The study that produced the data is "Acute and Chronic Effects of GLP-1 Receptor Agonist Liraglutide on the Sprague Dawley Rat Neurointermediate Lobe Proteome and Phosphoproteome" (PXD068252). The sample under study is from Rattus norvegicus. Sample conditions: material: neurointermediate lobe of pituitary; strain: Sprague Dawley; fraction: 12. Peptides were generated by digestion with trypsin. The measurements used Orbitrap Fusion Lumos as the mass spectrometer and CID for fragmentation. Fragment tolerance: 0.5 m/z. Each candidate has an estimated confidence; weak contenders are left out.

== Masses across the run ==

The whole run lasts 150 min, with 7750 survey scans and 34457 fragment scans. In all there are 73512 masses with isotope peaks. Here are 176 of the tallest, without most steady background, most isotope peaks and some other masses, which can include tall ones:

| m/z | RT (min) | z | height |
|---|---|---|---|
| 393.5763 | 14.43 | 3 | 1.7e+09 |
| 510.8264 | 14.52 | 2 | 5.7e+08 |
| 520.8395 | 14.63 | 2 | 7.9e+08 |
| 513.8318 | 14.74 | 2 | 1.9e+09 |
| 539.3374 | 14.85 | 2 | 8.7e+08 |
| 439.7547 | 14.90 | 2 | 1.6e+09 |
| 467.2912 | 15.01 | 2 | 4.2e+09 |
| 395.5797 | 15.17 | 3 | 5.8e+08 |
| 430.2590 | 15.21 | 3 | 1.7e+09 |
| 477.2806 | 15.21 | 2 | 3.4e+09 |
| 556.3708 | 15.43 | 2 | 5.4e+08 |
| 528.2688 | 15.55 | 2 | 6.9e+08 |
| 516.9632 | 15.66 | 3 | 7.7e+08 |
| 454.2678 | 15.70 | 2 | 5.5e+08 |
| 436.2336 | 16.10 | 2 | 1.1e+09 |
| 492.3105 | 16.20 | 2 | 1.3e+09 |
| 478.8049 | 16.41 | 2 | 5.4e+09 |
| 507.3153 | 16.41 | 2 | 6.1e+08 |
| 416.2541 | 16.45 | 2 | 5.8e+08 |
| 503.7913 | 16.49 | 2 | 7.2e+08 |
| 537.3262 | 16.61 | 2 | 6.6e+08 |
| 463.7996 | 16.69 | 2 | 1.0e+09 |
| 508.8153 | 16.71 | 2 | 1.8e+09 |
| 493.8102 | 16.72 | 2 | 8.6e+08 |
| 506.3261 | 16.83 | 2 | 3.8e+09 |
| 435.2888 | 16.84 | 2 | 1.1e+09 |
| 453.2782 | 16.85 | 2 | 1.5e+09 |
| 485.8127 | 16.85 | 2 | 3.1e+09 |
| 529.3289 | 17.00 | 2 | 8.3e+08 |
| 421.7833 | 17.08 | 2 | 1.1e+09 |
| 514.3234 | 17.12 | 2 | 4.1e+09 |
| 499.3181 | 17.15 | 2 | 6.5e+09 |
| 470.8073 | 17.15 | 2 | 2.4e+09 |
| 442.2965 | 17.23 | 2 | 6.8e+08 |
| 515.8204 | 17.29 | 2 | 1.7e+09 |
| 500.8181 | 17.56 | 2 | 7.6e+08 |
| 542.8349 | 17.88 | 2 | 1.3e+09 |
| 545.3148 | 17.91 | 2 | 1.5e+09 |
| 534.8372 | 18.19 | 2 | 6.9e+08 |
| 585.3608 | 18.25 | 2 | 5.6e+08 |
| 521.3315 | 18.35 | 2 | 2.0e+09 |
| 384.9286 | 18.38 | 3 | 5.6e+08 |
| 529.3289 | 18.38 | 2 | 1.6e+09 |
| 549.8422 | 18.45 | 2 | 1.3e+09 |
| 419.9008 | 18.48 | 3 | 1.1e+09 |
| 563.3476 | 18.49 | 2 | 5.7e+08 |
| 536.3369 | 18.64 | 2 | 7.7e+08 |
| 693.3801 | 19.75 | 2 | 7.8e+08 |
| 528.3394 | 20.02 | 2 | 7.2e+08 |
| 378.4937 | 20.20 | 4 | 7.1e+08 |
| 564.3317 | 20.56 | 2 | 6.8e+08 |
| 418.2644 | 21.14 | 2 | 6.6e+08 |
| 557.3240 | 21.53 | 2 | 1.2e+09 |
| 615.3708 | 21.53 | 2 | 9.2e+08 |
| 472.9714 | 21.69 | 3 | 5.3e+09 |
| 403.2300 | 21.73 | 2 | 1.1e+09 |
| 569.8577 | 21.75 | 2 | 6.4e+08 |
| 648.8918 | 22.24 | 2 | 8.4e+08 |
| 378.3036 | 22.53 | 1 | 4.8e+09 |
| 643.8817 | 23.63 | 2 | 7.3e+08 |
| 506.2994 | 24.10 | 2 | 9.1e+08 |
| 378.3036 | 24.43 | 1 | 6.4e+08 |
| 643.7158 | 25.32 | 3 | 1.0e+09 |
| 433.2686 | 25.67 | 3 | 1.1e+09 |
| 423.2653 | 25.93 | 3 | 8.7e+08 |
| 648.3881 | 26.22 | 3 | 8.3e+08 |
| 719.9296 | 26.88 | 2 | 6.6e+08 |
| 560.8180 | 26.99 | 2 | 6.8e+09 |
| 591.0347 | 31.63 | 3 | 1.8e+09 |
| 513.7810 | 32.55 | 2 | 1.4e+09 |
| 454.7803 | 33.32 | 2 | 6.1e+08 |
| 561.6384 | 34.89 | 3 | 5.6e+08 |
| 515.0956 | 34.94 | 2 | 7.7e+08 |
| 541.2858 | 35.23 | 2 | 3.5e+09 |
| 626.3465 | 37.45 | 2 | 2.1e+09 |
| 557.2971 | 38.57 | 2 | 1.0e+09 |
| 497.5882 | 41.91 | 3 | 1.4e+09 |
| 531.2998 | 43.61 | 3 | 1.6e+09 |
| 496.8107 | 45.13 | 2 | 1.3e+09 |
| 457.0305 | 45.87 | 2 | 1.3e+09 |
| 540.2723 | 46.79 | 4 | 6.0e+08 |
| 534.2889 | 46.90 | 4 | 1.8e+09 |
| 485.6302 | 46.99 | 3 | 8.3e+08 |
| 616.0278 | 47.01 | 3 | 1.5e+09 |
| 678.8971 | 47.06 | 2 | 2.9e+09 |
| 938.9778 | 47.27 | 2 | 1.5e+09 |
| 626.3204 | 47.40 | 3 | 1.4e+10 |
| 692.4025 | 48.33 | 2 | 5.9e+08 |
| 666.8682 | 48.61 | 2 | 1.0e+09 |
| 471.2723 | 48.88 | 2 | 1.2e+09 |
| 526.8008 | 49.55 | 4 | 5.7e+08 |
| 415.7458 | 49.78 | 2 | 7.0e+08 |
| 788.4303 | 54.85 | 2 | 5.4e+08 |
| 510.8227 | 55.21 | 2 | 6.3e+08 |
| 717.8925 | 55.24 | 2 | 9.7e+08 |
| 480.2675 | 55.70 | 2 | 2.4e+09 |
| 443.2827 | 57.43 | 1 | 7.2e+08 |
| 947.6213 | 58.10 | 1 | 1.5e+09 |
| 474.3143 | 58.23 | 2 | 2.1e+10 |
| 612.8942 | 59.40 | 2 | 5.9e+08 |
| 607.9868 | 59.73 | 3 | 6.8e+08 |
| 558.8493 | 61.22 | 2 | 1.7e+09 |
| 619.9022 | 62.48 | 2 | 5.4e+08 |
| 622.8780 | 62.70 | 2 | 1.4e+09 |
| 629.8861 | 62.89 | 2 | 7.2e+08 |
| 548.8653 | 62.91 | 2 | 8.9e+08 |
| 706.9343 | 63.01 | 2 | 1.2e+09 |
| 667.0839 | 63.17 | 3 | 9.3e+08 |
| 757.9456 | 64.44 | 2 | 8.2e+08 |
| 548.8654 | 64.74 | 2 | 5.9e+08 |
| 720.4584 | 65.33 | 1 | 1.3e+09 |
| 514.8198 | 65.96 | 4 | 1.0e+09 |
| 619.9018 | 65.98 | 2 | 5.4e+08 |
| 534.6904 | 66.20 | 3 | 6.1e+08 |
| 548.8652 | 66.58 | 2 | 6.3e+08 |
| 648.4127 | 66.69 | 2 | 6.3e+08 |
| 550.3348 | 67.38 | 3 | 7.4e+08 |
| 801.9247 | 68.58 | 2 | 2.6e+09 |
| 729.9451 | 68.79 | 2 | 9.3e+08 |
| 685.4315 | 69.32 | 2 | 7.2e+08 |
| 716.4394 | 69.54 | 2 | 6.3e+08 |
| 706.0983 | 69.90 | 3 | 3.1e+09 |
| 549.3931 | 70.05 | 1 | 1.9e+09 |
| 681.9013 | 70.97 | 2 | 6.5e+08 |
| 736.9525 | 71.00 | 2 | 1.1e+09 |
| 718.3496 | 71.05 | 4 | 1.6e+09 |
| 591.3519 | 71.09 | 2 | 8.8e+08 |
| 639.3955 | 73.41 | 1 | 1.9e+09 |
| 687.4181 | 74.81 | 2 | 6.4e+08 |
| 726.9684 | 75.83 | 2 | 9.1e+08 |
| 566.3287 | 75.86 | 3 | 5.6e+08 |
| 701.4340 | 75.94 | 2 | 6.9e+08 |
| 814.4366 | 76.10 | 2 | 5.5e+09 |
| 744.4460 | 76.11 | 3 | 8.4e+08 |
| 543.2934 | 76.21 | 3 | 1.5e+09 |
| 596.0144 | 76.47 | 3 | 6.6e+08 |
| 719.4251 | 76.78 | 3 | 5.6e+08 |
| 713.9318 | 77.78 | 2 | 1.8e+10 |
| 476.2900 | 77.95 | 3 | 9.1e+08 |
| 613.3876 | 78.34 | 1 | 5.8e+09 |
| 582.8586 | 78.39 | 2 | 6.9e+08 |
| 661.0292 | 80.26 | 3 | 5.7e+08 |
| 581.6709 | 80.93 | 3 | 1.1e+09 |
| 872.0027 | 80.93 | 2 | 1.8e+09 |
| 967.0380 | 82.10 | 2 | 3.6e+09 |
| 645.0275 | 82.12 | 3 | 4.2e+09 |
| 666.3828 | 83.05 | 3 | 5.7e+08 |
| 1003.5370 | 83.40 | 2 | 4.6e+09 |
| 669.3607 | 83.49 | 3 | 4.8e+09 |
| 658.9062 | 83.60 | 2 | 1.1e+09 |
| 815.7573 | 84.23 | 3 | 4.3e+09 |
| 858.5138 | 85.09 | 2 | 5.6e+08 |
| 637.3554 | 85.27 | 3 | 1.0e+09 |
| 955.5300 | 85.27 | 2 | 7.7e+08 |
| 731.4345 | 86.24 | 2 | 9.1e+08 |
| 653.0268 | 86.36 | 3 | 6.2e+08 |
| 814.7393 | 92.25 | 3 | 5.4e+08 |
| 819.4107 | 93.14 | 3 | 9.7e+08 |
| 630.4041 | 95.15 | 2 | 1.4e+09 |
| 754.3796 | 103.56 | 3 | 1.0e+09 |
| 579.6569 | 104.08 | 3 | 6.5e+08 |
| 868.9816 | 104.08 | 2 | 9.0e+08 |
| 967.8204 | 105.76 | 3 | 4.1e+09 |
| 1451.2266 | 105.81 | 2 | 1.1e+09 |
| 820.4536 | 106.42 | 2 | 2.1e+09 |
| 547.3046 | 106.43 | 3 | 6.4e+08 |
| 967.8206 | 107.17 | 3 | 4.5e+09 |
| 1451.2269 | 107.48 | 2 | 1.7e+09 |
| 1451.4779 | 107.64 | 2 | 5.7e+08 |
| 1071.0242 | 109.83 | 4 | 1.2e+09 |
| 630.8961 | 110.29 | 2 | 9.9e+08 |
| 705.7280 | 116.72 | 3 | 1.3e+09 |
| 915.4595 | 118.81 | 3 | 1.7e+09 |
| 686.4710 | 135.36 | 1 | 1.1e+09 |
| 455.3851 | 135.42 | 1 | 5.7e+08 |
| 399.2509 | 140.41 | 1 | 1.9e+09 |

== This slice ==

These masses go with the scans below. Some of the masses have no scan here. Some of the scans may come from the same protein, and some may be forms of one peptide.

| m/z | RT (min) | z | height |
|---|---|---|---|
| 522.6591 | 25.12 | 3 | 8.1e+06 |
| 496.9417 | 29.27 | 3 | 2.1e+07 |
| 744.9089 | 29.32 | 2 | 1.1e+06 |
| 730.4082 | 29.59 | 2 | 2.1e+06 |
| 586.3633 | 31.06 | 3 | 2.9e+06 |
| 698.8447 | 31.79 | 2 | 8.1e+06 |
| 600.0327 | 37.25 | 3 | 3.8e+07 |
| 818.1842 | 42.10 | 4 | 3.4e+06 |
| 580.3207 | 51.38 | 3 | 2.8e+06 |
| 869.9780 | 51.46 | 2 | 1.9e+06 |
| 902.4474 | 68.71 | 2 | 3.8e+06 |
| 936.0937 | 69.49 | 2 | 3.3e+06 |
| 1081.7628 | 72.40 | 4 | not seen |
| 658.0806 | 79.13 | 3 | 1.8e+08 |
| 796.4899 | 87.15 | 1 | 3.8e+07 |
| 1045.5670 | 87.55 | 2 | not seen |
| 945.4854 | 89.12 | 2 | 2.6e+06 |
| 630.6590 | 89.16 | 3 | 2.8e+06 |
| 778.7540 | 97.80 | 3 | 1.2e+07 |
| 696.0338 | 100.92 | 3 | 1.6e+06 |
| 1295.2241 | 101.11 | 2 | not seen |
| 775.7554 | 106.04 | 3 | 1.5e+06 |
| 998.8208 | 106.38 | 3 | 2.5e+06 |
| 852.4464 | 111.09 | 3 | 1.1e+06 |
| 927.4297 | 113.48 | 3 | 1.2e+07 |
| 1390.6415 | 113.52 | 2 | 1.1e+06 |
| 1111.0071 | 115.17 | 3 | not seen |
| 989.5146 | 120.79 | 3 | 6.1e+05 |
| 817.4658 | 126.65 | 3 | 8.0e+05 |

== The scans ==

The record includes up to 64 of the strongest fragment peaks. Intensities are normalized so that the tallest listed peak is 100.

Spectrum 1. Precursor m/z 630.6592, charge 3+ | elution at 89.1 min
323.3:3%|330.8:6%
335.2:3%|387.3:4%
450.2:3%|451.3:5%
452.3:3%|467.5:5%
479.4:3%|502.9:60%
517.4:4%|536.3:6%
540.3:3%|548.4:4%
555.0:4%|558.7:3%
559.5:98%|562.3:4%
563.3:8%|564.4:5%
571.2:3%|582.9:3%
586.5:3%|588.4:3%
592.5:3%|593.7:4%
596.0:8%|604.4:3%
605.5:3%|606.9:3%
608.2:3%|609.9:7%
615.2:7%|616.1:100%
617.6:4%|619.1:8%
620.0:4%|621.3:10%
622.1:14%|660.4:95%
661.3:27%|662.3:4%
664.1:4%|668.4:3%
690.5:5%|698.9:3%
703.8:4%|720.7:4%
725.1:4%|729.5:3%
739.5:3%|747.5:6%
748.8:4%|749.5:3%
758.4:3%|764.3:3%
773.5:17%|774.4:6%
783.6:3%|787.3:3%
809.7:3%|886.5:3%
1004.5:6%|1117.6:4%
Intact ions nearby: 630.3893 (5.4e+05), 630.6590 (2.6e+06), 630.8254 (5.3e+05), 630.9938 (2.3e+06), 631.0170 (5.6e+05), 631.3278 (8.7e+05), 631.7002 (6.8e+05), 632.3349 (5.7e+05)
Sequence: (+304.21)-EEPSADALLPIDC(+57.02)R
Conf.: confident, 99%
Protein: Complement component C9 (C9, Q62930)
Assignments: 335.2 (y(2)), 450.2 (y(3)), 479.4 (y(8)(2+)), 502.9 (b(7)(2+)), 559.5 (b(8)(2+)), 563.3 (y(4) or b(2)), 616.1 (b(9)(2+) or y(11)(2+)), 660.4 (y(5) or b(3)), 747.5 (b(4)), 773.5 (y(6)), 774.4 (y(6)+i), 886.5 (y(7)), 1004.5 (b(7)), 1117.6 (b(8))

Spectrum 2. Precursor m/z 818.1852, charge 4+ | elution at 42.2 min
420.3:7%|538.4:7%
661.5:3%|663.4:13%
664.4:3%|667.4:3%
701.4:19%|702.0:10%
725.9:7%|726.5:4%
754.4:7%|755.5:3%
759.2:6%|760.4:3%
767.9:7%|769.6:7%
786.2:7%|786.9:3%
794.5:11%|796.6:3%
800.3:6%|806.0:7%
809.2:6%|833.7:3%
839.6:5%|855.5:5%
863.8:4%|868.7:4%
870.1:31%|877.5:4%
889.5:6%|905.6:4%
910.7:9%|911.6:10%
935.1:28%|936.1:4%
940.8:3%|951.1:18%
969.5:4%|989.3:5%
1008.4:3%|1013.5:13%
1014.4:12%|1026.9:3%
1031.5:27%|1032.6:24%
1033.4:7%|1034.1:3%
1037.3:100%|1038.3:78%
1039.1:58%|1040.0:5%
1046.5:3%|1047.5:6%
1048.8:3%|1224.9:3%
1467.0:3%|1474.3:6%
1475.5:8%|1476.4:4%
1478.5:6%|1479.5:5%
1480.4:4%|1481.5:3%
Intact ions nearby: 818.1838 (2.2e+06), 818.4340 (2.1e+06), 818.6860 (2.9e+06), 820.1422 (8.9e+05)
Sequence: (+304.21)-DNEPEK(+304.21)ESSEDK(+304.21)NTSESK(+304.21)
Conf.: confident, 99%
Protein: Swi5-dependent recombination DNA repair protein 1 homolog (Sfr1, Q6TXG9)
Assignments: 420.3 (b(1)), 538.4 (y(2)), 661.5 (b(6)(2+)), 663.4 (b(3)), 664.4 (b(3)+i), 667.4 (y(3)), 701.4 (y(7)(2+)), 754.4 (y(4)), 755.5 (y(4)+i), 769.6 (b(8)(2+)), 794.5 (y(13)(3+)), 855.5 (y(5)), 870.1 (y(15)(3+)), 877.5 (b(10)(2+)), 889.5 (b(5)), 910.7 (y(11)(2+)), 911.6 (b(16)(3+)), 935.1 (b(11)(2+)), 951.1 (y(17)(3+)), 969.5 (y(6))

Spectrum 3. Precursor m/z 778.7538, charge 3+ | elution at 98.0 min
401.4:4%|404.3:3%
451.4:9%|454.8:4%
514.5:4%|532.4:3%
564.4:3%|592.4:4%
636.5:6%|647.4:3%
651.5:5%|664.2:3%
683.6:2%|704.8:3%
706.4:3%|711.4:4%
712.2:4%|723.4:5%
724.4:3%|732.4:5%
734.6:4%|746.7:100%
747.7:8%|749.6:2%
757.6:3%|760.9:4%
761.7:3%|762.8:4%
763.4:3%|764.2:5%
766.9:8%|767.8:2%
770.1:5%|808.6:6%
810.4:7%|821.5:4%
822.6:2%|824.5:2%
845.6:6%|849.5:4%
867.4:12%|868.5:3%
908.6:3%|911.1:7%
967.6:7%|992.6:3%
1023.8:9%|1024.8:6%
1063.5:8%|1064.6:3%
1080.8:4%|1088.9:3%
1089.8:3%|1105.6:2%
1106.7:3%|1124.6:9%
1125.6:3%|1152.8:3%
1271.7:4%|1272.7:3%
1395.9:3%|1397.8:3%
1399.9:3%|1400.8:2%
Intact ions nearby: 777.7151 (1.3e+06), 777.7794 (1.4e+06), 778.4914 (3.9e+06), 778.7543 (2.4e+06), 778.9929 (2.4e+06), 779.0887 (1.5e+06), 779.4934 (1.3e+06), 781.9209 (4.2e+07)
Sequence: (+304.21)-TGEMSGPVFTDSGIHIILR
Conf.: confident, 99%
Protein: Peptidyl-prolyl cis-trans isomerase (Pin1, B0BNL2)
Assignments: 401.4 (y(3)), 514.5 (y(4)), 564.4 (a(3)), 592.4 (b(3)), 636.5 (y(11)(2+)), 651.5 (y(5)), 723.4 (b(4)), 734.6 (y(13)(2+)), 746.7 (y(6)-18), 747.7 (y(6)-18+i), 810.4 (b(5)), 821.5 (y(7)), 822.6 (y(7)+i), 849.5 (b(6)-18), 867.4 (b(6)), 868.5 (b(6)+i), 908.6 (y(8)), 911.1 (b(15)(2+)), 967.6 (b(16)(2+)), 1023.8 (b(17)(2+) or y(9)), 1063.5 (b(8)), 1064.6 (b(8)+i), 1124.6 (y(10)), 1125.6 (y(10)+i), 1271.7 (y(11)), 1272.7 (y(11)+i)

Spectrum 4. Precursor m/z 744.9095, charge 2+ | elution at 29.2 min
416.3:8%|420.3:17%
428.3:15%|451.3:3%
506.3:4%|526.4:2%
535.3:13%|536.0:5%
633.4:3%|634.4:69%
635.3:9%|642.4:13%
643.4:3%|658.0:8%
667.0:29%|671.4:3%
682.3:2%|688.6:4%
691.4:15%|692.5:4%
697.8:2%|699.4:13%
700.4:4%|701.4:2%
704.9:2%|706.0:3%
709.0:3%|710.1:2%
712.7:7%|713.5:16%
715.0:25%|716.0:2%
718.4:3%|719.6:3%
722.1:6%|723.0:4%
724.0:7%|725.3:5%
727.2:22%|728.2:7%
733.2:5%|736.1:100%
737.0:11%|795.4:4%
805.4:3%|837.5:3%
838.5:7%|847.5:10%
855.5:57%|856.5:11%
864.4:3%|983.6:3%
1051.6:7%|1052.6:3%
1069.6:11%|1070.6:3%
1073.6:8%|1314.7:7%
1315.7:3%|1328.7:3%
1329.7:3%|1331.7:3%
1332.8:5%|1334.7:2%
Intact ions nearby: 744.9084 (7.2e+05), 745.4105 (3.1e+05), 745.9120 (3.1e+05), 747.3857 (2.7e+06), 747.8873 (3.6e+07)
Sequence: (+304.21)-DVDGRPEIQR
Conf.: confident, 99%
Protein: CKLF-like MARVEL transmembrane domain containing 4 (Cmtm4, A0ABK0L8K2)
Assignments: 416.3 (y(3)), 420.3 (b(1)), 428.3 (y(7)(2+)), 535.3 (y(9)(2+)), 634.4 (b(3)), 635.3 (b(3)+i), 642.4 (y(5)), 643.4 (y(5)+i), 691.4 (b(4)), 692.5 (b(4)+i), 736.1 (precursor-18(2+)), 837.5 (y(7)-18), 838.5 (y(7)-17), 847.5 (b(5)), 855.5 (y(7)), 856.5 (y(7)+i), 1051.6 (y(9)-18), 1069.6 (y(9)), 1070.6 (y(9)+i), 1073.6 (b(7)), 1314.7 (b(9)), 1315.7 (b(9)+i)

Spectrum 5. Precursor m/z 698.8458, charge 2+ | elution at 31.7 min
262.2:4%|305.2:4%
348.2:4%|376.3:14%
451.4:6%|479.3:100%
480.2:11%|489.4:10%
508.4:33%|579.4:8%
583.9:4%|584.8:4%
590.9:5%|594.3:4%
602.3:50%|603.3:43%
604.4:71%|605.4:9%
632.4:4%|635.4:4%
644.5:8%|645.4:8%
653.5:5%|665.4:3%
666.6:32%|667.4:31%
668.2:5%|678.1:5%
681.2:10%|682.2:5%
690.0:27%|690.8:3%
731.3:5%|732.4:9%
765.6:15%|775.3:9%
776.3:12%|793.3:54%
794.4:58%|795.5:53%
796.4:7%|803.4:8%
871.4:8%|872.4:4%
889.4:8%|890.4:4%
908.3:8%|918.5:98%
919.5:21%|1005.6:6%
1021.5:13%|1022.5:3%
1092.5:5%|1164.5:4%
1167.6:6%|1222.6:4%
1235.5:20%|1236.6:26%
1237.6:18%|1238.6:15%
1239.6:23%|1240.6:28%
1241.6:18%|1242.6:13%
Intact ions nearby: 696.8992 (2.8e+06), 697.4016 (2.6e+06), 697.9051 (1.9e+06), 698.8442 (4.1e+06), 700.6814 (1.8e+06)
Sequence: (+304.21)-ALDQADSGC(+57.02)R
Conf.: confident, 99%
Protein: Mitochondrial dynamics protein MID51 (Mief1, Q5XIS8)
Assignments: 348.2 (a(1)), 376.3 (b(1)), 479.3 (y(4)), 480.2 (y(4)+i), 489.4 (b(2)), 594.3 (y(5)), 604.4 (b(3)), 605.4 (b(3)+i), 665.4 (y(6)), 690.0 (precursor-18(2+)), 732.4 (b(4)), 775.3 (y(7)-18), 776.3 (y(7)-17), 793.3 (y(7)), 803.4 (b(5)), 908.3 (y(8)), 918.5 (b(6)), 919.5 (b(6)+i), 1005.6 (b(7)), 1021.5 (y(9)), 1022.5 (y(9)+i), 1222.6 (b(9))

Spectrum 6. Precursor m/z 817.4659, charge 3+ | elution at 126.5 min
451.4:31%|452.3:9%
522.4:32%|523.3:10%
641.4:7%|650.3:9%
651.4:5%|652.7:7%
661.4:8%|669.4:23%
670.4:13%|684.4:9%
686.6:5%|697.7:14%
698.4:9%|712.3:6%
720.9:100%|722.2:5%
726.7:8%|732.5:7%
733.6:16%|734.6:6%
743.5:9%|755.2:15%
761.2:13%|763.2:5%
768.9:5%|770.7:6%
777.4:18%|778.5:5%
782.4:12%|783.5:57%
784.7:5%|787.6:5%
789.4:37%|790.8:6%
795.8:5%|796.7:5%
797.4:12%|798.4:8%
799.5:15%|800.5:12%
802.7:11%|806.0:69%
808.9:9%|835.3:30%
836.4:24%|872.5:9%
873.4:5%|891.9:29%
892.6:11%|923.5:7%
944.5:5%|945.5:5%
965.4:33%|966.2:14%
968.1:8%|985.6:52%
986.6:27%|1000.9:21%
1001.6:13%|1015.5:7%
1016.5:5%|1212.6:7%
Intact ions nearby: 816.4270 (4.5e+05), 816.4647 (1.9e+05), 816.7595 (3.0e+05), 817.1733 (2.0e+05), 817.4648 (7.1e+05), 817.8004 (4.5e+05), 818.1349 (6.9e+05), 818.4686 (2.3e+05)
Sequence: (+304.21)-NPNLEIPDTLQELFAK(+304.21)
Conf.: confident, 99%
Protein: General transcription factor 3C polypeptide 1 (Gtf3c1, Q63505)
Assignments: 451.4 (y(1)), 452.3 (y(1)+i), 522.4 (y(2)), 523.3 (y(2)+i), 669.4 (y(3)), 733.6 (y(10)(2+)), 743.5 (b(4)), 770.7 (b(11)(2+)), 782.4 (y(4)), 835.3 (b(12)(2+)), 872.5 (b(5)), 873.4 (b(5)+i), 965.4 (b(14)(2+)), 968.1 (y(14)(2+)), 985.6 (b(6)), 986.6 (b(6)+i), 1000.9 (b(15)(2+))

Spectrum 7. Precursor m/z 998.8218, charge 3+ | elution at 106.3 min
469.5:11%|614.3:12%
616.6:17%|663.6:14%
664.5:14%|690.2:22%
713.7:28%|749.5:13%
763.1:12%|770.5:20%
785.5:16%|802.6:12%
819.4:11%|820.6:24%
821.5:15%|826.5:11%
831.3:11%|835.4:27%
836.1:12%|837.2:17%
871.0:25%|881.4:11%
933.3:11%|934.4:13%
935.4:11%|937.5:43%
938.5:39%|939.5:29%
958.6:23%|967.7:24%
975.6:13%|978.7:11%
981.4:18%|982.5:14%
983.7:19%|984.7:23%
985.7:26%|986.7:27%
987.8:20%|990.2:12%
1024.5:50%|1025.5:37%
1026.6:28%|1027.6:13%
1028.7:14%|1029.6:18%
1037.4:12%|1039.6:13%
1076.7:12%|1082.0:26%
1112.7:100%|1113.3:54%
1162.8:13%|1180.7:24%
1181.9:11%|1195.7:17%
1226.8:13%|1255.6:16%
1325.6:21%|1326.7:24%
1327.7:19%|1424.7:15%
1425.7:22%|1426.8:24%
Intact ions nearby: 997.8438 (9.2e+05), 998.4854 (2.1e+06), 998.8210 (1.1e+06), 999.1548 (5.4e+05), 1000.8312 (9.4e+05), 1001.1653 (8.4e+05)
Sequence: no confident match

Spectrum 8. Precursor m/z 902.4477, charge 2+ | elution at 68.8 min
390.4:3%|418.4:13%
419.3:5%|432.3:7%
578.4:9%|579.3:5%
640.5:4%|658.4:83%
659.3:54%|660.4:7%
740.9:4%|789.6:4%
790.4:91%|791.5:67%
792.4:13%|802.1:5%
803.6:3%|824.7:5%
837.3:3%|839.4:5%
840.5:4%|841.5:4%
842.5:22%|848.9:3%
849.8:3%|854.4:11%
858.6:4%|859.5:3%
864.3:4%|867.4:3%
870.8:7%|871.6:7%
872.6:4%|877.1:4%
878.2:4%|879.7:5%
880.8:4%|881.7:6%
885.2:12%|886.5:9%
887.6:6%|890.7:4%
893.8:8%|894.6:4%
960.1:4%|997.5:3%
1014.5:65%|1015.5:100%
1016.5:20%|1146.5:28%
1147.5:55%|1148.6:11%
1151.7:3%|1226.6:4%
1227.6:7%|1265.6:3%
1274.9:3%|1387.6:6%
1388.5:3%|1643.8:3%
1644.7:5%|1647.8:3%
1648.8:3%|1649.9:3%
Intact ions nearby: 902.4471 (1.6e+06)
Sequence: (+304.21)-IC(+57.02)PDPGSDPEGSLR
Conf.: probable, 90%
Protein: General transcription factor 3C polypeptide 1 (Gtf3c1, Q63505)
Assignments: 390.4 (a(1)), 418.4 (b(1)), 432.3 (y(4)), 578.4 (b(2)), 658.4 (y(6)), 790.4 (b(4)), 842.5 (y(8)-18), 997.5 (y(10)-17), 1014.5 (y(10)), 1146.5 (b(8)), 1226.6 (y(12))

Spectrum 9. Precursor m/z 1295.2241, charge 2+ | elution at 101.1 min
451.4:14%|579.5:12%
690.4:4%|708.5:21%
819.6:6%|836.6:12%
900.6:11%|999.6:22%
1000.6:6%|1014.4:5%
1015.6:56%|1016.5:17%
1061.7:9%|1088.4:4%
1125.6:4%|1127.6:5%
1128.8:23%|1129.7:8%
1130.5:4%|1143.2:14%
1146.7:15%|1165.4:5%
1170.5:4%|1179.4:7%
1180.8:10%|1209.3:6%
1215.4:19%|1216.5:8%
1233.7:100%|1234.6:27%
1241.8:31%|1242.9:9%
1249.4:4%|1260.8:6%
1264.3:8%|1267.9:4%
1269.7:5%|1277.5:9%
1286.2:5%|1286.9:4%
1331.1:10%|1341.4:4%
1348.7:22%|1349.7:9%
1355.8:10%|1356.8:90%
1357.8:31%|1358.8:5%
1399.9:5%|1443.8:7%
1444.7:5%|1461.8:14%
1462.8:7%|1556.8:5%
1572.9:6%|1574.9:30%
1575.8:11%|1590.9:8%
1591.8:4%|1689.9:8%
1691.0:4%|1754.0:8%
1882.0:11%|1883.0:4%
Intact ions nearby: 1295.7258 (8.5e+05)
Sequence: (+304.21)-YK(+304.21)DIIDSFYQEQK(+304.21)
Conf.: confident, 99%
Protein: Long-chain-fatty-acid--CoA ligase ACSBG1 (Acsbg1, Q924N5)
Assignments: 451.4 (y(1)), 579.5 (y(2)), 690.4 (y(3)-18), 708.5 (y(3)), 819.6 (y(4)-17), 836.6 (y(4)), 900.6 (b(2)), 999.6 (y(5)), 1000.6 (y(5)+i), 1015.6 (b(3)), 1016.5 (b(3)+i), 1061.7 (y(12)(2+)), 1128.8 (b(4)), 1146.7 (y(6)), 1233.7 (y(7)), 1234.6 (y(7)+i), 1241.8 (b(5)), 1242.9 (b(5)+i), 1286.2 (precursor-18(2+)), 1348.7 (y(8)), 1349.7 (y(8)+i), 1356.8 (b(6)), 1357.8 (b(6)+i), 1461.8 (y(9)), 1462.8 (y(9)+i), 1556.8 (y(10)-18), 1572.9 (b(8)-18), 1574.9 (y(10)), 1575.8 (y(10)+i), 1590.9 (b(8)), 1591.8 (b(8)+i), 1689.9 (y(11)), 1691.0 (y(11)+i), 1754.0 (b(9)), 1882.0 (b(10)), 1883.0 (b(10)+i)

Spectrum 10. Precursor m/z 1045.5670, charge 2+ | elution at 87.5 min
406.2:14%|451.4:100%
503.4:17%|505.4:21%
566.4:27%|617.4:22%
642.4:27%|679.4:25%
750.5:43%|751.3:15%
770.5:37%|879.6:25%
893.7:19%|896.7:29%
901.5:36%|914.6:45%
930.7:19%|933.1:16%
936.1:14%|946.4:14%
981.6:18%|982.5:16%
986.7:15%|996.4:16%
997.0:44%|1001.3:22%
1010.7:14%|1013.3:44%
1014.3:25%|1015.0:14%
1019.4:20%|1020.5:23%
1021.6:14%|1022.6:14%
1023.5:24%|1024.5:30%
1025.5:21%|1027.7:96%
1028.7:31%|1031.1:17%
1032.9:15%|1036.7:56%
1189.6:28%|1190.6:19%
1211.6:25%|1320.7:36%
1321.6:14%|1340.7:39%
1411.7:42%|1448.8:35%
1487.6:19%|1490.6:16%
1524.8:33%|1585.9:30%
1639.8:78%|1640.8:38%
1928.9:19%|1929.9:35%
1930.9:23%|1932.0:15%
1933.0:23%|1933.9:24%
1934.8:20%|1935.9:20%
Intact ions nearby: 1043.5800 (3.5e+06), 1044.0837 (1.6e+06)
Sequence: (+304.21)-TVHQMFYEALDK(+304.21)
Conf.: confident, 99%
Protein: Long-chain-fatty-acid--CoA ligase ACSBG1 (Acsbg1, Q924N5)
Assignments: 406.2 (b(1)), 451.4 (y(1)), 505.4 (b(2)), 566.4 (y(2)), 642.4 (b(3)), 679.4 (y(3)), 750.5 (y(4)), 751.3 (y(4)+i), 770.5 (b(4)), 879.6 (y(5)), 901.5 (b(5)), 1036.7 (precursor-18(2+)), 1189.6 (y(7)), 1190.6 (y(7)+i), 1211.6 (b(7)), 1320.7 (y(8)), 1321.6 (y(8)+i), 1340.7 (b(8)), 1411.7 (b(9)), 1448.8 (y(9)), 1524.8 (b(10)), 1585.9 (y(10)), 1639.8 (b(11)), 1640.8 (b(11)+i)

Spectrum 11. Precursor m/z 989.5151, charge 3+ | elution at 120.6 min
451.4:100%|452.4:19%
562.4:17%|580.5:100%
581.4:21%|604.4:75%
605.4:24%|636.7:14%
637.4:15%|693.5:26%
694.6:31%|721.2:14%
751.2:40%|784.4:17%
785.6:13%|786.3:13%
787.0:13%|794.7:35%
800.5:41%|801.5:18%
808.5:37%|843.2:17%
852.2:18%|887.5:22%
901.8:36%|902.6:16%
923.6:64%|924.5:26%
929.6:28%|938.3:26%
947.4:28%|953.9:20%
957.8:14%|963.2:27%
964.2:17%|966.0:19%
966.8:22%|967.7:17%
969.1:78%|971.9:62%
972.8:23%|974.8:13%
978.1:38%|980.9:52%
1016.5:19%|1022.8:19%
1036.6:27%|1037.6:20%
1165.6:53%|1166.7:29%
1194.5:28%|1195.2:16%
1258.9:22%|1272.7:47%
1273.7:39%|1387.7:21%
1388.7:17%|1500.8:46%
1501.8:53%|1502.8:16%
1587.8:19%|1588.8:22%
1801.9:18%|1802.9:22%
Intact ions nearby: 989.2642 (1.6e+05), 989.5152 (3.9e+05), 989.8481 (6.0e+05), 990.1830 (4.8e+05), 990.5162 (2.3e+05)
Sequence: (+304.21)-GELPVEDDIDLSDVELDDLEK(+304.21)
Conf.: confident, 99%
Protein: Protein disulfide-isomerase A6 (Pdia6, Q63081)
Assignments: 451.4 (y(1)), 452.4 (y(1)+i), 562.4 (y(2)-18), 580.5 (y(2)), 581.4 (y(2)+i), 604.4 (b(3)), 605.4 (b(3)+i), 693.5 (y(3)), 694.6 (b(10)(2+)), 751.2 (b(11)(2+)), 794.7 (b(12)(2+)), 800.5 (b(5)), 801.5 (b(5)+i), 808.5 (y(4)), 852.2 (b(13)(2+)), 901.8 (b(14)(2+)), 923.6 (y(5)), 924.5 (y(5)+i), 929.6 (b(6)), 966.0 (b(15)(2+)), 1022.8 (b(16)(2+)), 1036.6 (y(6)), 1037.6 (y(6)+i), 1165.6 (y(7)), 1166.7 (y(7)+i), 1194.5 (b(19)(2+)), 1258.9 (b(20)(2+)), 1272.7 (b(9)), 1273.7 (b(9)+i), 1387.7 (b(10)), 1388.7 (b(10)+i), 1500.8 (b(11)), 1501.8 (b(11)+i), 1587.8 (b(12)), 1588.8 (b(12)+i), 1801.9 (b(14)), 1802.9 (b(14)+i)

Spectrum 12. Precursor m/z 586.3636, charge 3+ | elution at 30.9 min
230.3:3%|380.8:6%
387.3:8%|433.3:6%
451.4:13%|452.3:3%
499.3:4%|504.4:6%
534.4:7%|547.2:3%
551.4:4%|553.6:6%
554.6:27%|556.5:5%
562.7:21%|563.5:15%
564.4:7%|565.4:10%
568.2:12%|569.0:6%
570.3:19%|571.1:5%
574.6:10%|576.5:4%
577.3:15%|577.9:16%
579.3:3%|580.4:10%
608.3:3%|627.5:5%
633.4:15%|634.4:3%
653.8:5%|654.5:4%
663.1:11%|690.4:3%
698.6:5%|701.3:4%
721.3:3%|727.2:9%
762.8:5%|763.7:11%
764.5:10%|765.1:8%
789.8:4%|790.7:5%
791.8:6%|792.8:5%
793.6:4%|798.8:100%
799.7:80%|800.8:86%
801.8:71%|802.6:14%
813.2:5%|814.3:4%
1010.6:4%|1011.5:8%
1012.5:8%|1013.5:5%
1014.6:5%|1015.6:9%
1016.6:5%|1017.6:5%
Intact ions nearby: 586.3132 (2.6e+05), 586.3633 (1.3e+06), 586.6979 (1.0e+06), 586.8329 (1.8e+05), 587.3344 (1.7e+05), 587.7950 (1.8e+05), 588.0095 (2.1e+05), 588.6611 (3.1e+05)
Sequence: (+304.21)-GAAEGPSK(+304.21)K(+304.21)
Conf.: probable, 90%
Protein: Cleavage and polyadenylation specific factor 1 (Cpsf1, A0A0G2JYV2)
Assignments: 451.4 (y(1)), 452.3 (y(1)+i), 504.4 (b(3)), 534.4 (y(4)(2+)), 562.7 (y(5)(2+)), 580.4 (precursor-18(3+)), 627.5 (y(6)(2+)), 633.4 (b(4)), 634.4 (b(4)+i), 663.1 (y(7)(2+)), 690.4 (b(5)), 698.6 (y(8)(2+))

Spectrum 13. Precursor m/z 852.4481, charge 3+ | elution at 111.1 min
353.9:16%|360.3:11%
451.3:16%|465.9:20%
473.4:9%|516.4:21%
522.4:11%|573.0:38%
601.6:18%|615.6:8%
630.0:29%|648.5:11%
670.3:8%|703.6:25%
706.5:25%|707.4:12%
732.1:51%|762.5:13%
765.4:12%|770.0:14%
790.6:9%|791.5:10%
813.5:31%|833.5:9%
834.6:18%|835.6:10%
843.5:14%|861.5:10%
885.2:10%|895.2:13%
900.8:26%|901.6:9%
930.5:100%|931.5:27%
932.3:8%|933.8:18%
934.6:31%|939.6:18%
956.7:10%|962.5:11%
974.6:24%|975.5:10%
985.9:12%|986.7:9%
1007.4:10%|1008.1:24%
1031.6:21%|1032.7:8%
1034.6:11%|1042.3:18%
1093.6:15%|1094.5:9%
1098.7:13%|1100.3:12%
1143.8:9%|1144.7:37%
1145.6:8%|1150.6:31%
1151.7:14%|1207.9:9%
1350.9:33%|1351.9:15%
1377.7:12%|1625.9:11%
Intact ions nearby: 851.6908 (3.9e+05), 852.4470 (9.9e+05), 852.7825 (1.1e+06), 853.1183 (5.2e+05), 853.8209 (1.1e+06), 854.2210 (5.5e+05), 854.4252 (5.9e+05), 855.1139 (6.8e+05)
Sequence: (+304.21)-ELENALGIGGFGYPAM(+15.99)AAINAR
Conf.: confident, 99%
Protein: Protein disulfide-isomerase A6 (Pdia6, Q63081)
Assignments: 360.3 (y(3)), 465.9 (y(9)(2+)), 473.4 (y(4)), 573.0 (b(8)(2+)), 648.5 (a(3)), 703.6 (b(11)(2+)), 706.5 (y(14)(2+)), 732.1 (b(12)(2+)), 762.5 (y(7) or a(4)), 790.6 (b(4)), 791.5 (y(16)(2+)), 813.5 (b(13)(2+)), 833.5 (y(8)), 843.5 (b(5)-18), 861.5 (b(5)), 930.5 (y(9)), 931.5 (y(9)+i), 974.6 (b(6)), 975.5 (b(6)+i), 1031.6 (b(7)), 1032.7 (b(7)+i), 1042.3 (b(18)(2+)), 1093.6 (y(10)), 1094.5 (y(10)+i), 1098.7 (b(19)(2+)), 1144.7 (b(8)), 1145.6 (b(8)+i), 1150.6 (y(11)), 1151.7 (y(11)+i), 1625.9 (b(13))

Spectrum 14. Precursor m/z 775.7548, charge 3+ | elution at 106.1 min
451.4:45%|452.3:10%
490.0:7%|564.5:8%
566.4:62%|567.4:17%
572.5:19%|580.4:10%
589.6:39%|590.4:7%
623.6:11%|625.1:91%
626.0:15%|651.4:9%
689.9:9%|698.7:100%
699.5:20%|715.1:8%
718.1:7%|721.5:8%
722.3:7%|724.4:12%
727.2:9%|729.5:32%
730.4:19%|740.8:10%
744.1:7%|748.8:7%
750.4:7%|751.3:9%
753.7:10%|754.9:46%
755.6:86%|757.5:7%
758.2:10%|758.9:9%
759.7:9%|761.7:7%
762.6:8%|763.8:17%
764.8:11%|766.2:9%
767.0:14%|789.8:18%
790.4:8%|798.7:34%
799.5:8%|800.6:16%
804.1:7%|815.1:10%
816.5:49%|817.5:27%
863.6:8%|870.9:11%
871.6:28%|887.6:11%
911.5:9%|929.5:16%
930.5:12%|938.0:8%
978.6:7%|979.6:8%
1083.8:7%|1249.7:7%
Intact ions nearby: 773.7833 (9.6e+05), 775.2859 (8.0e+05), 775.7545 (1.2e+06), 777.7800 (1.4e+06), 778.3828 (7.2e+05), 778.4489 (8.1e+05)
Sequence: (+304.21)-ITLDC(+57.02)AQAAFISYDK(+304.21) isolated at M+1
Conf.: confident, 98%
Protein: Cleavage and polyadenylation specific factor 1 (Cpsf1, A0A0G2JYV2)
Assignments: 451.4 (y(1)), 452.3 (y(1)+i), 566.4 (y(2)), 567.4 (y(2)+i), 580.4 (b(8)-18(2+)), 589.6 (b(8)(2+)), 625.1 (b(9)(2+)), 698.7 (b(10)(2+)), 729.5 (y(3)), 730.4 (y(3)+i), 754.9 (b(11)(2+)), 798.7 (b(12)(2+)), 816.5 (y(4)), 817.5 (y(4)+i), 929.5 (y(5)), 978.6 (b(6))

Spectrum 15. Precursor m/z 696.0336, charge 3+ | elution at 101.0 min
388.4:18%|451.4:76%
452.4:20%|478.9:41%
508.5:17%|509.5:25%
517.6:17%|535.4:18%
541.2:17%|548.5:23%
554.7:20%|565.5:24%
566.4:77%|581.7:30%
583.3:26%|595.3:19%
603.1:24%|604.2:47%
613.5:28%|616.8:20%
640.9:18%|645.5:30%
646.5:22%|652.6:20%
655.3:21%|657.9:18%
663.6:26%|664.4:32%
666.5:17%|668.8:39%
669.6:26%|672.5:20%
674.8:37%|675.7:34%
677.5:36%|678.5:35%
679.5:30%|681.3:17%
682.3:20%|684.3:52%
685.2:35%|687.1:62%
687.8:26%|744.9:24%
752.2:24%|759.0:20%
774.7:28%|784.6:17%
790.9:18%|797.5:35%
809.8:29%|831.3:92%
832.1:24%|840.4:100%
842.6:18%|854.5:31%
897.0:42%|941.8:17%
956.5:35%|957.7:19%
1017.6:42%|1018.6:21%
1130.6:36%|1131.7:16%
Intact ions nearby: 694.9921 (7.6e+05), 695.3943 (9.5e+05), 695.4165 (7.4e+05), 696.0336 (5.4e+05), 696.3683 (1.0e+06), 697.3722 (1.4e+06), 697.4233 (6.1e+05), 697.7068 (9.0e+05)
Sequence: (+304.21)-TIFMGYLNM(+15.99)EDK(+304.21)
Conf.: confident, 99%
Protein: Long-chain-fatty-acid--CoA ligase ACSBG1 (Acsbg1, Q924N5)
Assignments: 451.4 (y(1)), 452.4 (y(1)+i), 478.9 (y(5)(2+)), 509.5 (b(6)(2+)), 535.4 (y(6)(2+)), 566.4 (y(2)), 616.8 (y(7)(2+)), 645.5 (y(8)(2+)), 666.5 (b(3)), 784.6 (y(10)(2+)), 797.5 (b(4)), 842.6 (y(4)), 854.5 (b(5)), 956.5 (y(5)), 1017.6 (b(6)), 1018.6 (b(6)+i), 1130.6 (b(7)), 1131.7 (b(7)+i)

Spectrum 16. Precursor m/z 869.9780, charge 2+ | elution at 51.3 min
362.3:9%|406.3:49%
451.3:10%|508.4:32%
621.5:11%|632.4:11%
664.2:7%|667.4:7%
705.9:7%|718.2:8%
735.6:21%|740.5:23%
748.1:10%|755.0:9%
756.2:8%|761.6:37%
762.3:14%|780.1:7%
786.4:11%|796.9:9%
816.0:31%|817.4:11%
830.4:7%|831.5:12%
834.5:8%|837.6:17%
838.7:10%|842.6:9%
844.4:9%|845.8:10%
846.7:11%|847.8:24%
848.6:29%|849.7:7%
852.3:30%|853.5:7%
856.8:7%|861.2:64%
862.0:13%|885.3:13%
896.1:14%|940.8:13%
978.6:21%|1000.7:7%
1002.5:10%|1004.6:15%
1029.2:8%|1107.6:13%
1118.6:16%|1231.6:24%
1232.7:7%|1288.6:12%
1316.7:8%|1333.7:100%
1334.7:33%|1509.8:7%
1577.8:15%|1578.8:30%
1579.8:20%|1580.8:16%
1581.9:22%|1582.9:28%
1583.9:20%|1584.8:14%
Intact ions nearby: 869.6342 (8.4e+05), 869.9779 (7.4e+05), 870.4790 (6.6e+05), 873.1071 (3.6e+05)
Sequence: (+304.21)-TPEENENLGK(+304.21)
Conf.: confident, 99%
Protein: Zinc finger MYM-type containing 3 (Zmym3, A0A8I6A895)
Assignments: 406.3 (b(1)), 451.3 (y(1)), 508.4 (y(2)), 621.5 (y(3)), 632.4 (b(3)), 667.4 (y(9)(2+)), 735.6 (y(4)), 761.6 (b(4)), 861.2 (precursor-18(2+)), 978.6 (y(6)), 1004.6 (b(6)), 1107.6 (y(7)), 1118.6 (b(7)), 1231.6 (b(8)), 1232.7 (b(8)+i), 1288.6 (b(9)), 1316.7 (y(9)-17), 1333.7 (y(9)), 1334.7 (y(9)+i)

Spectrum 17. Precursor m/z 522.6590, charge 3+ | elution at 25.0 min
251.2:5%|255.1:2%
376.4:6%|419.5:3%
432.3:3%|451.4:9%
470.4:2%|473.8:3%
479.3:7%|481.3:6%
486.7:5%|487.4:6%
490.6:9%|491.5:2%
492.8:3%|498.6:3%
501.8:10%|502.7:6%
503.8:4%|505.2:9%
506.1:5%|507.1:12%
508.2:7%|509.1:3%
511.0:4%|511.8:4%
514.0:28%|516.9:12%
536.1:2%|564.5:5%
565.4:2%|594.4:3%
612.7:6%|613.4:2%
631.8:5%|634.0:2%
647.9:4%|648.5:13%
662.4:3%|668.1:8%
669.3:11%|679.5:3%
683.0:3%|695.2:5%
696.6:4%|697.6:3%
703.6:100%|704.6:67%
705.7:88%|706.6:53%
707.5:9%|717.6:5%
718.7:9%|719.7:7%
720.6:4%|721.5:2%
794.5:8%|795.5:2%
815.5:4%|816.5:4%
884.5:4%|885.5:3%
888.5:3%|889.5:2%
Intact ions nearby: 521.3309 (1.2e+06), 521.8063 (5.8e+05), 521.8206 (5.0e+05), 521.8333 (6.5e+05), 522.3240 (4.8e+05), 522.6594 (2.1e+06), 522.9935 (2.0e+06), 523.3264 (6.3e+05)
Sequence: unassigned

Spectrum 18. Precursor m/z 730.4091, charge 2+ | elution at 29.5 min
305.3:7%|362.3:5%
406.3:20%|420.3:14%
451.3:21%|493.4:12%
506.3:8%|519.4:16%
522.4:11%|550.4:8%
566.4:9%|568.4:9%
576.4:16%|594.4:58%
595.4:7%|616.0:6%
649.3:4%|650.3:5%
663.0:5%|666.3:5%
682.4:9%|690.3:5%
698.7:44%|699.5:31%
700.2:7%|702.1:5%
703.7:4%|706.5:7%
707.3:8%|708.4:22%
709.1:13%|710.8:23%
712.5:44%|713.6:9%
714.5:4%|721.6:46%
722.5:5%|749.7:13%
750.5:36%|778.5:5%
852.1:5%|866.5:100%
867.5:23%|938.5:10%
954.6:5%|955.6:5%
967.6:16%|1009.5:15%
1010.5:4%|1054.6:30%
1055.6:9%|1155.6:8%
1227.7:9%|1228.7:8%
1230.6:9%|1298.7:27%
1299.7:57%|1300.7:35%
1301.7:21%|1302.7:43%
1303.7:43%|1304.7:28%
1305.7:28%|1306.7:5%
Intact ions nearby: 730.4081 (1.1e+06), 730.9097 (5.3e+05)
Sequence: (+304.21)-TSTPSC(+57.02)AK(+304.21)
Conf.: confident, 99%
Protein: Microtubule-associated protein tau (Mapt, P19332)
Assignments: 406.3 (b(1)), 451.3 (y(1)), 493.4 (b(2)), 522.4 (y(2)), 566.4 (a(3)), 576.4 (b(3)-18), 594.4 (b(3)), 595.4 (b(3)+i), 682.4 (y(3)), 721.6 (precursor-18(2+)), 778.5 (b(5)), 866.5 (y(5)), 867.5 (y(5)+i), 938.5 (b(6)), 967.6 (y(6)), 1009.5 (b(7)), 1010.5 (b(7)+i), 1054.6 (y(7)), 1055.6 (y(7)+i)

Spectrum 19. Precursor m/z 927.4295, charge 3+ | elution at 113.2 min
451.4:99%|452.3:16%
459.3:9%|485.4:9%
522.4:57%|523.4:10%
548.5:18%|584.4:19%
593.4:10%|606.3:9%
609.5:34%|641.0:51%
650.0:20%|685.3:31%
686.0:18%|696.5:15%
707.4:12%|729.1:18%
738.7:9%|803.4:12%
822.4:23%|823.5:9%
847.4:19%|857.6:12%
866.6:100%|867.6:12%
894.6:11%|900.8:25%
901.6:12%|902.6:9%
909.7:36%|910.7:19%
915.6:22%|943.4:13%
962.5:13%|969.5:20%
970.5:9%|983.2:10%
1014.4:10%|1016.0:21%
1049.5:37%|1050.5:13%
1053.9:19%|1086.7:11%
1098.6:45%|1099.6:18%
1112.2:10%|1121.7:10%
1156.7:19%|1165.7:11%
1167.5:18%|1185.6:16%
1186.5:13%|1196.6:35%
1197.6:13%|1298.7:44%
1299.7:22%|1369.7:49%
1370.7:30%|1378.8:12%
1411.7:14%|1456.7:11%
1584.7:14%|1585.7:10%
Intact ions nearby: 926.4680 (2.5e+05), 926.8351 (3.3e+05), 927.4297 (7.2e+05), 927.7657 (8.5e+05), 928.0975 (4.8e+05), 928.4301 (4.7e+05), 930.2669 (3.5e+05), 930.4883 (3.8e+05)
Sequence: (+304.21)-SGEEDFESLASQFSDC(+47.98)SSAK(+304.21)
Conf.: probable, 90%
Protein: Peptidyl-prolyl cis-trans isomerase (Pin1, B0BNL2)
Assignments: 451.4 (y(1)), 452.3 (y(1)+i), 522.4 (y(2)), 523.4 (y(2)+i), 609.5 (y(3)), 685.3 (b(10)(2+)), 696.5 (y(4)), 707.4 (b(4)), 729.1 (b(11)(2+)), 822.4 (b(5)), 823.5 (b(5)+i), 847.4 (y(5)), 857.6 (b(13)-18(2+)), 866.6 (b(13)(2+)), 909.7 (b(14)(2+)), 962.5 (y(6)), 969.5 (b(6)), 970.5 (b(6)+i), 1049.5 (y(7)), 1050.5 (y(7)+i), 1086.7 (b(17)(2+)), 1098.6 (b(7)), 1099.6 (b(7)+i), 1156.7 (b(19)-18(2+)), 1165.7 (b(19)(2+)), 1167.5 (b(8)-18), 1185.6 (b(8)), 1186.5 (b(8)+i), 1196.6 (y(8)), 1197.6 (y(8)+i), 1298.7 (b(9)), 1299.7 (b(9)+i), 1369.7 (b(10)), 1370.7 (b(10)+i), 1411.7 (y(10)), 1456.7 (b(11)), 1584.7 (b(12)), 1585.7 (b(12)+i)

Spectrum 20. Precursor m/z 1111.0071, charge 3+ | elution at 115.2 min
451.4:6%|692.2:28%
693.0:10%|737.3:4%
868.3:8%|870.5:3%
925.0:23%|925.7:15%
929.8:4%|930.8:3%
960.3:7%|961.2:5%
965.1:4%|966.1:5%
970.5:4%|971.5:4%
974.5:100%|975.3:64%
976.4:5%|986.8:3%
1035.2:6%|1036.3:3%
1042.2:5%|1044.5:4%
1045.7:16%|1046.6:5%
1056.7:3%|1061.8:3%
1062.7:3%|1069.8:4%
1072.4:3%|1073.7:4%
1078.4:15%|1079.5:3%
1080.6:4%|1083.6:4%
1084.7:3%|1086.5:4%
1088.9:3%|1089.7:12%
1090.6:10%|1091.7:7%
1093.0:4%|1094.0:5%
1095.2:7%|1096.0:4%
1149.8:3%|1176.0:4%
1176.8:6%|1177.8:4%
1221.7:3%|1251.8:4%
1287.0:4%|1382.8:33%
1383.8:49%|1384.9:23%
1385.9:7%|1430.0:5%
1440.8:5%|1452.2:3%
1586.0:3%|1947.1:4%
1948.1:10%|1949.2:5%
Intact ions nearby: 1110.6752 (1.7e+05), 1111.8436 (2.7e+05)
Sequence: (+304.21)-LK(+304.21)ELIITAGGENVPPVPIEEAVK(+304.21) isolated at M+2
Conf.: possible, 55%
Other contenders: none of these, possible, 45%
Protein: Long-chain-fatty-acid--CoA ligase ACSBG1 (Acsbg1, Q924N5), if the peptide is right
Assignments: 451.4 (y(1)), 692.2 (y(10)(2+)), 925.0 (b(12)(2+)), 974.5 (b(13)(2+)), 1089.7 (y(7)), 1090.6 (y(7)+i), 1176.0 (y(20)(2+)), 1382.8 (y(10)), 1947.1 (b(13))

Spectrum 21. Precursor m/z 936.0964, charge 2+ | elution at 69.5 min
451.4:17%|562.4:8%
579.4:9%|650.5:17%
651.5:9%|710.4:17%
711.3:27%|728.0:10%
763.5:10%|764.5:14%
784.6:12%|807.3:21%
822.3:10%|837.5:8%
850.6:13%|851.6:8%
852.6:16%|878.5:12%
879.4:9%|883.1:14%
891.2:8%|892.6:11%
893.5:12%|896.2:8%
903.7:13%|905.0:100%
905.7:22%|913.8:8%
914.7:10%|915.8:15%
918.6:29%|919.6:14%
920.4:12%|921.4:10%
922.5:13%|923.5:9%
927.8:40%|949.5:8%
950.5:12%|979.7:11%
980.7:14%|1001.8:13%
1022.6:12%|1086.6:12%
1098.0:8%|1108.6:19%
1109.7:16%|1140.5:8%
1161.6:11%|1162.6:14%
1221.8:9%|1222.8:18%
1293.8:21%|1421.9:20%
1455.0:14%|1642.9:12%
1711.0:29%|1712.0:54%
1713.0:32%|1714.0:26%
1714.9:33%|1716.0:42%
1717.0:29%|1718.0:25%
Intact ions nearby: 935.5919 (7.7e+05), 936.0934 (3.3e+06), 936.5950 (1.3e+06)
Sequence: (+304.21)-LK(+304.21)EELAQK(+304.21)
Conf.: probable, 90%
Protein: Coronin (Coro2b, F1LMV9)
Assignments: 451.4 (y(1)), 562.4 (y(2)-17), 579.4 (y(2)), 650.5 (y(3)), 651.5 (y(3)+i), 763.5 (y(4)), 850.6 (b(2)), 851.6 (b(2)+i), 892.6 (y(5)), 979.7 (b(3)), 1108.6 (b(4)), 1109.7 (b(4)+i), 1221.8 (b(5))

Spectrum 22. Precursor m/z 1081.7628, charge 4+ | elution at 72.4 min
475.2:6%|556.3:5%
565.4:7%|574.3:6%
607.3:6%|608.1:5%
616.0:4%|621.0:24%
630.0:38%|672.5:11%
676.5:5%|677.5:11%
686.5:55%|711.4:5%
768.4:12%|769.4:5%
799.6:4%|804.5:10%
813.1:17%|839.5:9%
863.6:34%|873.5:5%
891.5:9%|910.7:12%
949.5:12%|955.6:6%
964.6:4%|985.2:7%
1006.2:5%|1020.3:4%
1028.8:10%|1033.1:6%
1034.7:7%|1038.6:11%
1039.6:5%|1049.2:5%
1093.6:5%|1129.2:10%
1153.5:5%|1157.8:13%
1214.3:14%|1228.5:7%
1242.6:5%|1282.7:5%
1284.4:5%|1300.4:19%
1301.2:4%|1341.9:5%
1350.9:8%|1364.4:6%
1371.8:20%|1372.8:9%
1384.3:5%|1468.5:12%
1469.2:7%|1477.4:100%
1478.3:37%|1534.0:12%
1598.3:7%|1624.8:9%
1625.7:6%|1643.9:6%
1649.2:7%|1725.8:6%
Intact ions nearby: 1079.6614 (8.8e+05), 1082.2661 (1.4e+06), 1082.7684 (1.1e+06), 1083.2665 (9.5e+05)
Sequence: (+304.21)-QATAQSHTEIPEGTTAEEAGIGDTPNMEDQAAGHVTQAR
Conf.: confident, 99%
Protein: a variant or close relative of Microtubule-associated protein tau (Mapt, P19332)
Assignments: 475.2 (y(4)), 556.3 (y(5)-18), 565.4 (b(8)(2+)), 574.3 (y(5)), 621.0 (b(9)-18(2+)), 630.0 (b(9)(2+)), 676.5 (b(4)), 677.5 (b(10)-18(2+)), 686.5 (b(10)(2+)), 711.4 (y(6)), 768.4 (y(7)), 769.4 (y(7)+i), 804.5 (b(5)), 813.1 (y(15)(2+)), 839.5 (y(8)), 863.6 (y(16)(2+) or a(6)), 873.5 (b(6)-18), 891.5 (b(6)), 910.7 (y(9)), 949.5 (y(18)(2+)), 964.6 (b(16)(2+)), 1006.2 (y(19)(2+)), 1034.7 (y(20)(2+)), 1038.6 (y(10)), 1039.6 (y(10)+i), 1129.2 (b(19)(2+)), 1153.5 (y(11)), 1157.8 (b(20)(2+)), 1214.3 (b(21)(2+)), 1242.6 (b(22)(2+)), 1282.7 (y(12)), 1300.4 (b(23)(2+)), 1350.9 (b(24)(2+)), 1364.4 (y(27)(2+)), 1371.8 (b(10)), 1372.8 (b(10)+i), 1477.4 (y(29)(2+)), 1534.0 (y(30)(2+)), 1598.3 (y(31)(2+)), 1624.8 (y(15)), 1625.7 (y(15)+i), 1643.9 (b(29)(2+)), 1725.8 (y(16))

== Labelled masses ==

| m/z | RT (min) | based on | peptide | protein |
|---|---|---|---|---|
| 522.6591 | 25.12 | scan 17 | no label | - |
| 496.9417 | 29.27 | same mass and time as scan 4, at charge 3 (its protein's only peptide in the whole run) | (+304.21)-DVDGRPEIQR | Cmtm4 (rests on one peptide) |
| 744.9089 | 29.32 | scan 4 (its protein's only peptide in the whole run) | (+304.21)-DVDGRPEIQR | Cmtm4 (rests on one peptide) |
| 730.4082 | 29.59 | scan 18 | (+304.21)-TSTPSC(+57.02)AK(+304.21) | Mapt |
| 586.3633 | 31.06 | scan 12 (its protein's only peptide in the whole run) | (+304.21)-GAAEGPSK(+304.21)K(+304.21) | Cpsf1 (rests on one peptide) |
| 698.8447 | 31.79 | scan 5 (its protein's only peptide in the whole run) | (+304.21)-ALDQADSGC(+57.02)R | Mief1 (rests on one peptide) |
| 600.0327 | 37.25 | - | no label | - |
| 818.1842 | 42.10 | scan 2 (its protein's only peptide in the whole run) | (+304.21)-DNEPEK(+304.21)ESSEDK(+304.21)NTSESK(+304.21) | Sfr1 (rests on one peptide) |
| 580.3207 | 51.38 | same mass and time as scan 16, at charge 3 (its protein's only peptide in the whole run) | (+304.21)-TPEENENLGK(+304.21) | Zmym3 (rests on one peptide) |
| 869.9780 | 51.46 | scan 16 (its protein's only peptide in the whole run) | (+304.21)-TPEENENLGK(+304.21) | Zmym3 (rests on one peptide) |
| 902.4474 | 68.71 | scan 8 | (+304.21)-IC(+57.02)PDPGSDPEGSLR | Gtf3c1 |
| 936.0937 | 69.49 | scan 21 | (+304.21)-LK(+304.21)EELAQK(+304.21) | Coro2b |
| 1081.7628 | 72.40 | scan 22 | (+304.21)-QATAQSHTEIPEGTTAEEAGIGDTPNMEDQAAGHVTQAR | a variant or close relative of Mapt |
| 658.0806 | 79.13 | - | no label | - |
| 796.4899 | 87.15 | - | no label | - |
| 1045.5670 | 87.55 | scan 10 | (+304.21)-TVHQMFYEALDK(+304.21) | Acsbg1 |
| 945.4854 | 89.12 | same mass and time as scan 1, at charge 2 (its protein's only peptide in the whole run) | (+304.21)-EEPSADALLPIDC(+57.02)R | C9 (rests on one peptide) |
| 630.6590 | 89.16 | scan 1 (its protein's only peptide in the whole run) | (+304.21)-EEPSADALLPIDC(+57.02)R | C9 (rests on one peptide) |
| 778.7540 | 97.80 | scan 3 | (+304.21)-TGEMSGPVFTDSGIHIILR | Pin1 |
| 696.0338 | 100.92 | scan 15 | (+304.21)-TIFMGYLNM(+15.99)EDK(+304.21) | Acsbg1 |
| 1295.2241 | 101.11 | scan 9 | (+304.21)-YK(+304.21)DIIDSFYQEQK(+304.21) | Acsbg1 |
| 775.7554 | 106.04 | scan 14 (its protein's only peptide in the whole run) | (+304.21)-ITLDC(+57.02)AQAAFISYDK(+304.21) isolated at M+1 | Cpsf1 (rests on one peptide) |
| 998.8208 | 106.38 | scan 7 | no label | - |
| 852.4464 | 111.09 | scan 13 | (+304.21)-ELENALGIGGFGYPAM(+15.99)AAINAR | Pdia6 |
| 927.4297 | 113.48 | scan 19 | (+304.21)-SGEEDFESLASQFSDC(+47.98)SSAK(+304.21) | Pin1 |
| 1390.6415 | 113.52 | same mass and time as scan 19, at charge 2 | (+304.21)-SGEEDFESLASQFSDC(+47.98)SSAK(+304.21) | Pin1 |
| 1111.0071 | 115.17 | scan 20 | (+304.21)-LK(+304.21)ELIITAGGENVPPVPIEEAVK(+304.21) isolated at M+2 (uncertain) | Acsbg1, if the peptide is right |
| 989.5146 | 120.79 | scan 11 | (+304.21)-GELPVEDDIDLSDVELDDLEK(+304.21) | Pdia6 |
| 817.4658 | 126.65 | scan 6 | (+304.21)-NPNLEIPDTLQELFAK(+304.21) | Gtf3c1 |

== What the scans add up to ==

- Scans 3 and 19: 2 peptides of Peptidyl-prolyl cis-trans isomerase (Pin1, B0BNL2). These scans cover residues 100-119 and 145-163 of its 165 residues.
- Scans 6 and 8: 2 peptides of General transcription factor 3C polypeptide 1 (Gtf3c1, Q63505). These scans cover residues 1056-1069 and 1377-1392 of its 2148 residues.
- Scans 9, 10 and 15: 3 peptides of Long-chain-fatty-acid--CoA ligase ACSBG1 (Acsbg1, Q924N5). These scans cover residues 101-112, 521-532 and 708-720 of its 721 residues. Scan 20 may belong here too.
- Scans 11 and 13: 2 peptides of Protein disulfide-isomerase A6 (Pdia6, Q63081). These scans cover residues 344-365 and 417-437 of its 440 residues.
- Scans 12 and 14: 2 peptides of Cleavage and polyadenylation specific factor 1 (Cpsf1, A0A0G2JYV2). These scans cover residues 320-334 and 1314-1322 of its 1484 residues.
- Scans 18 and 22: 2 peptides of Microtubule-associated protein tau (Mapt, P19332) or of its close relatives.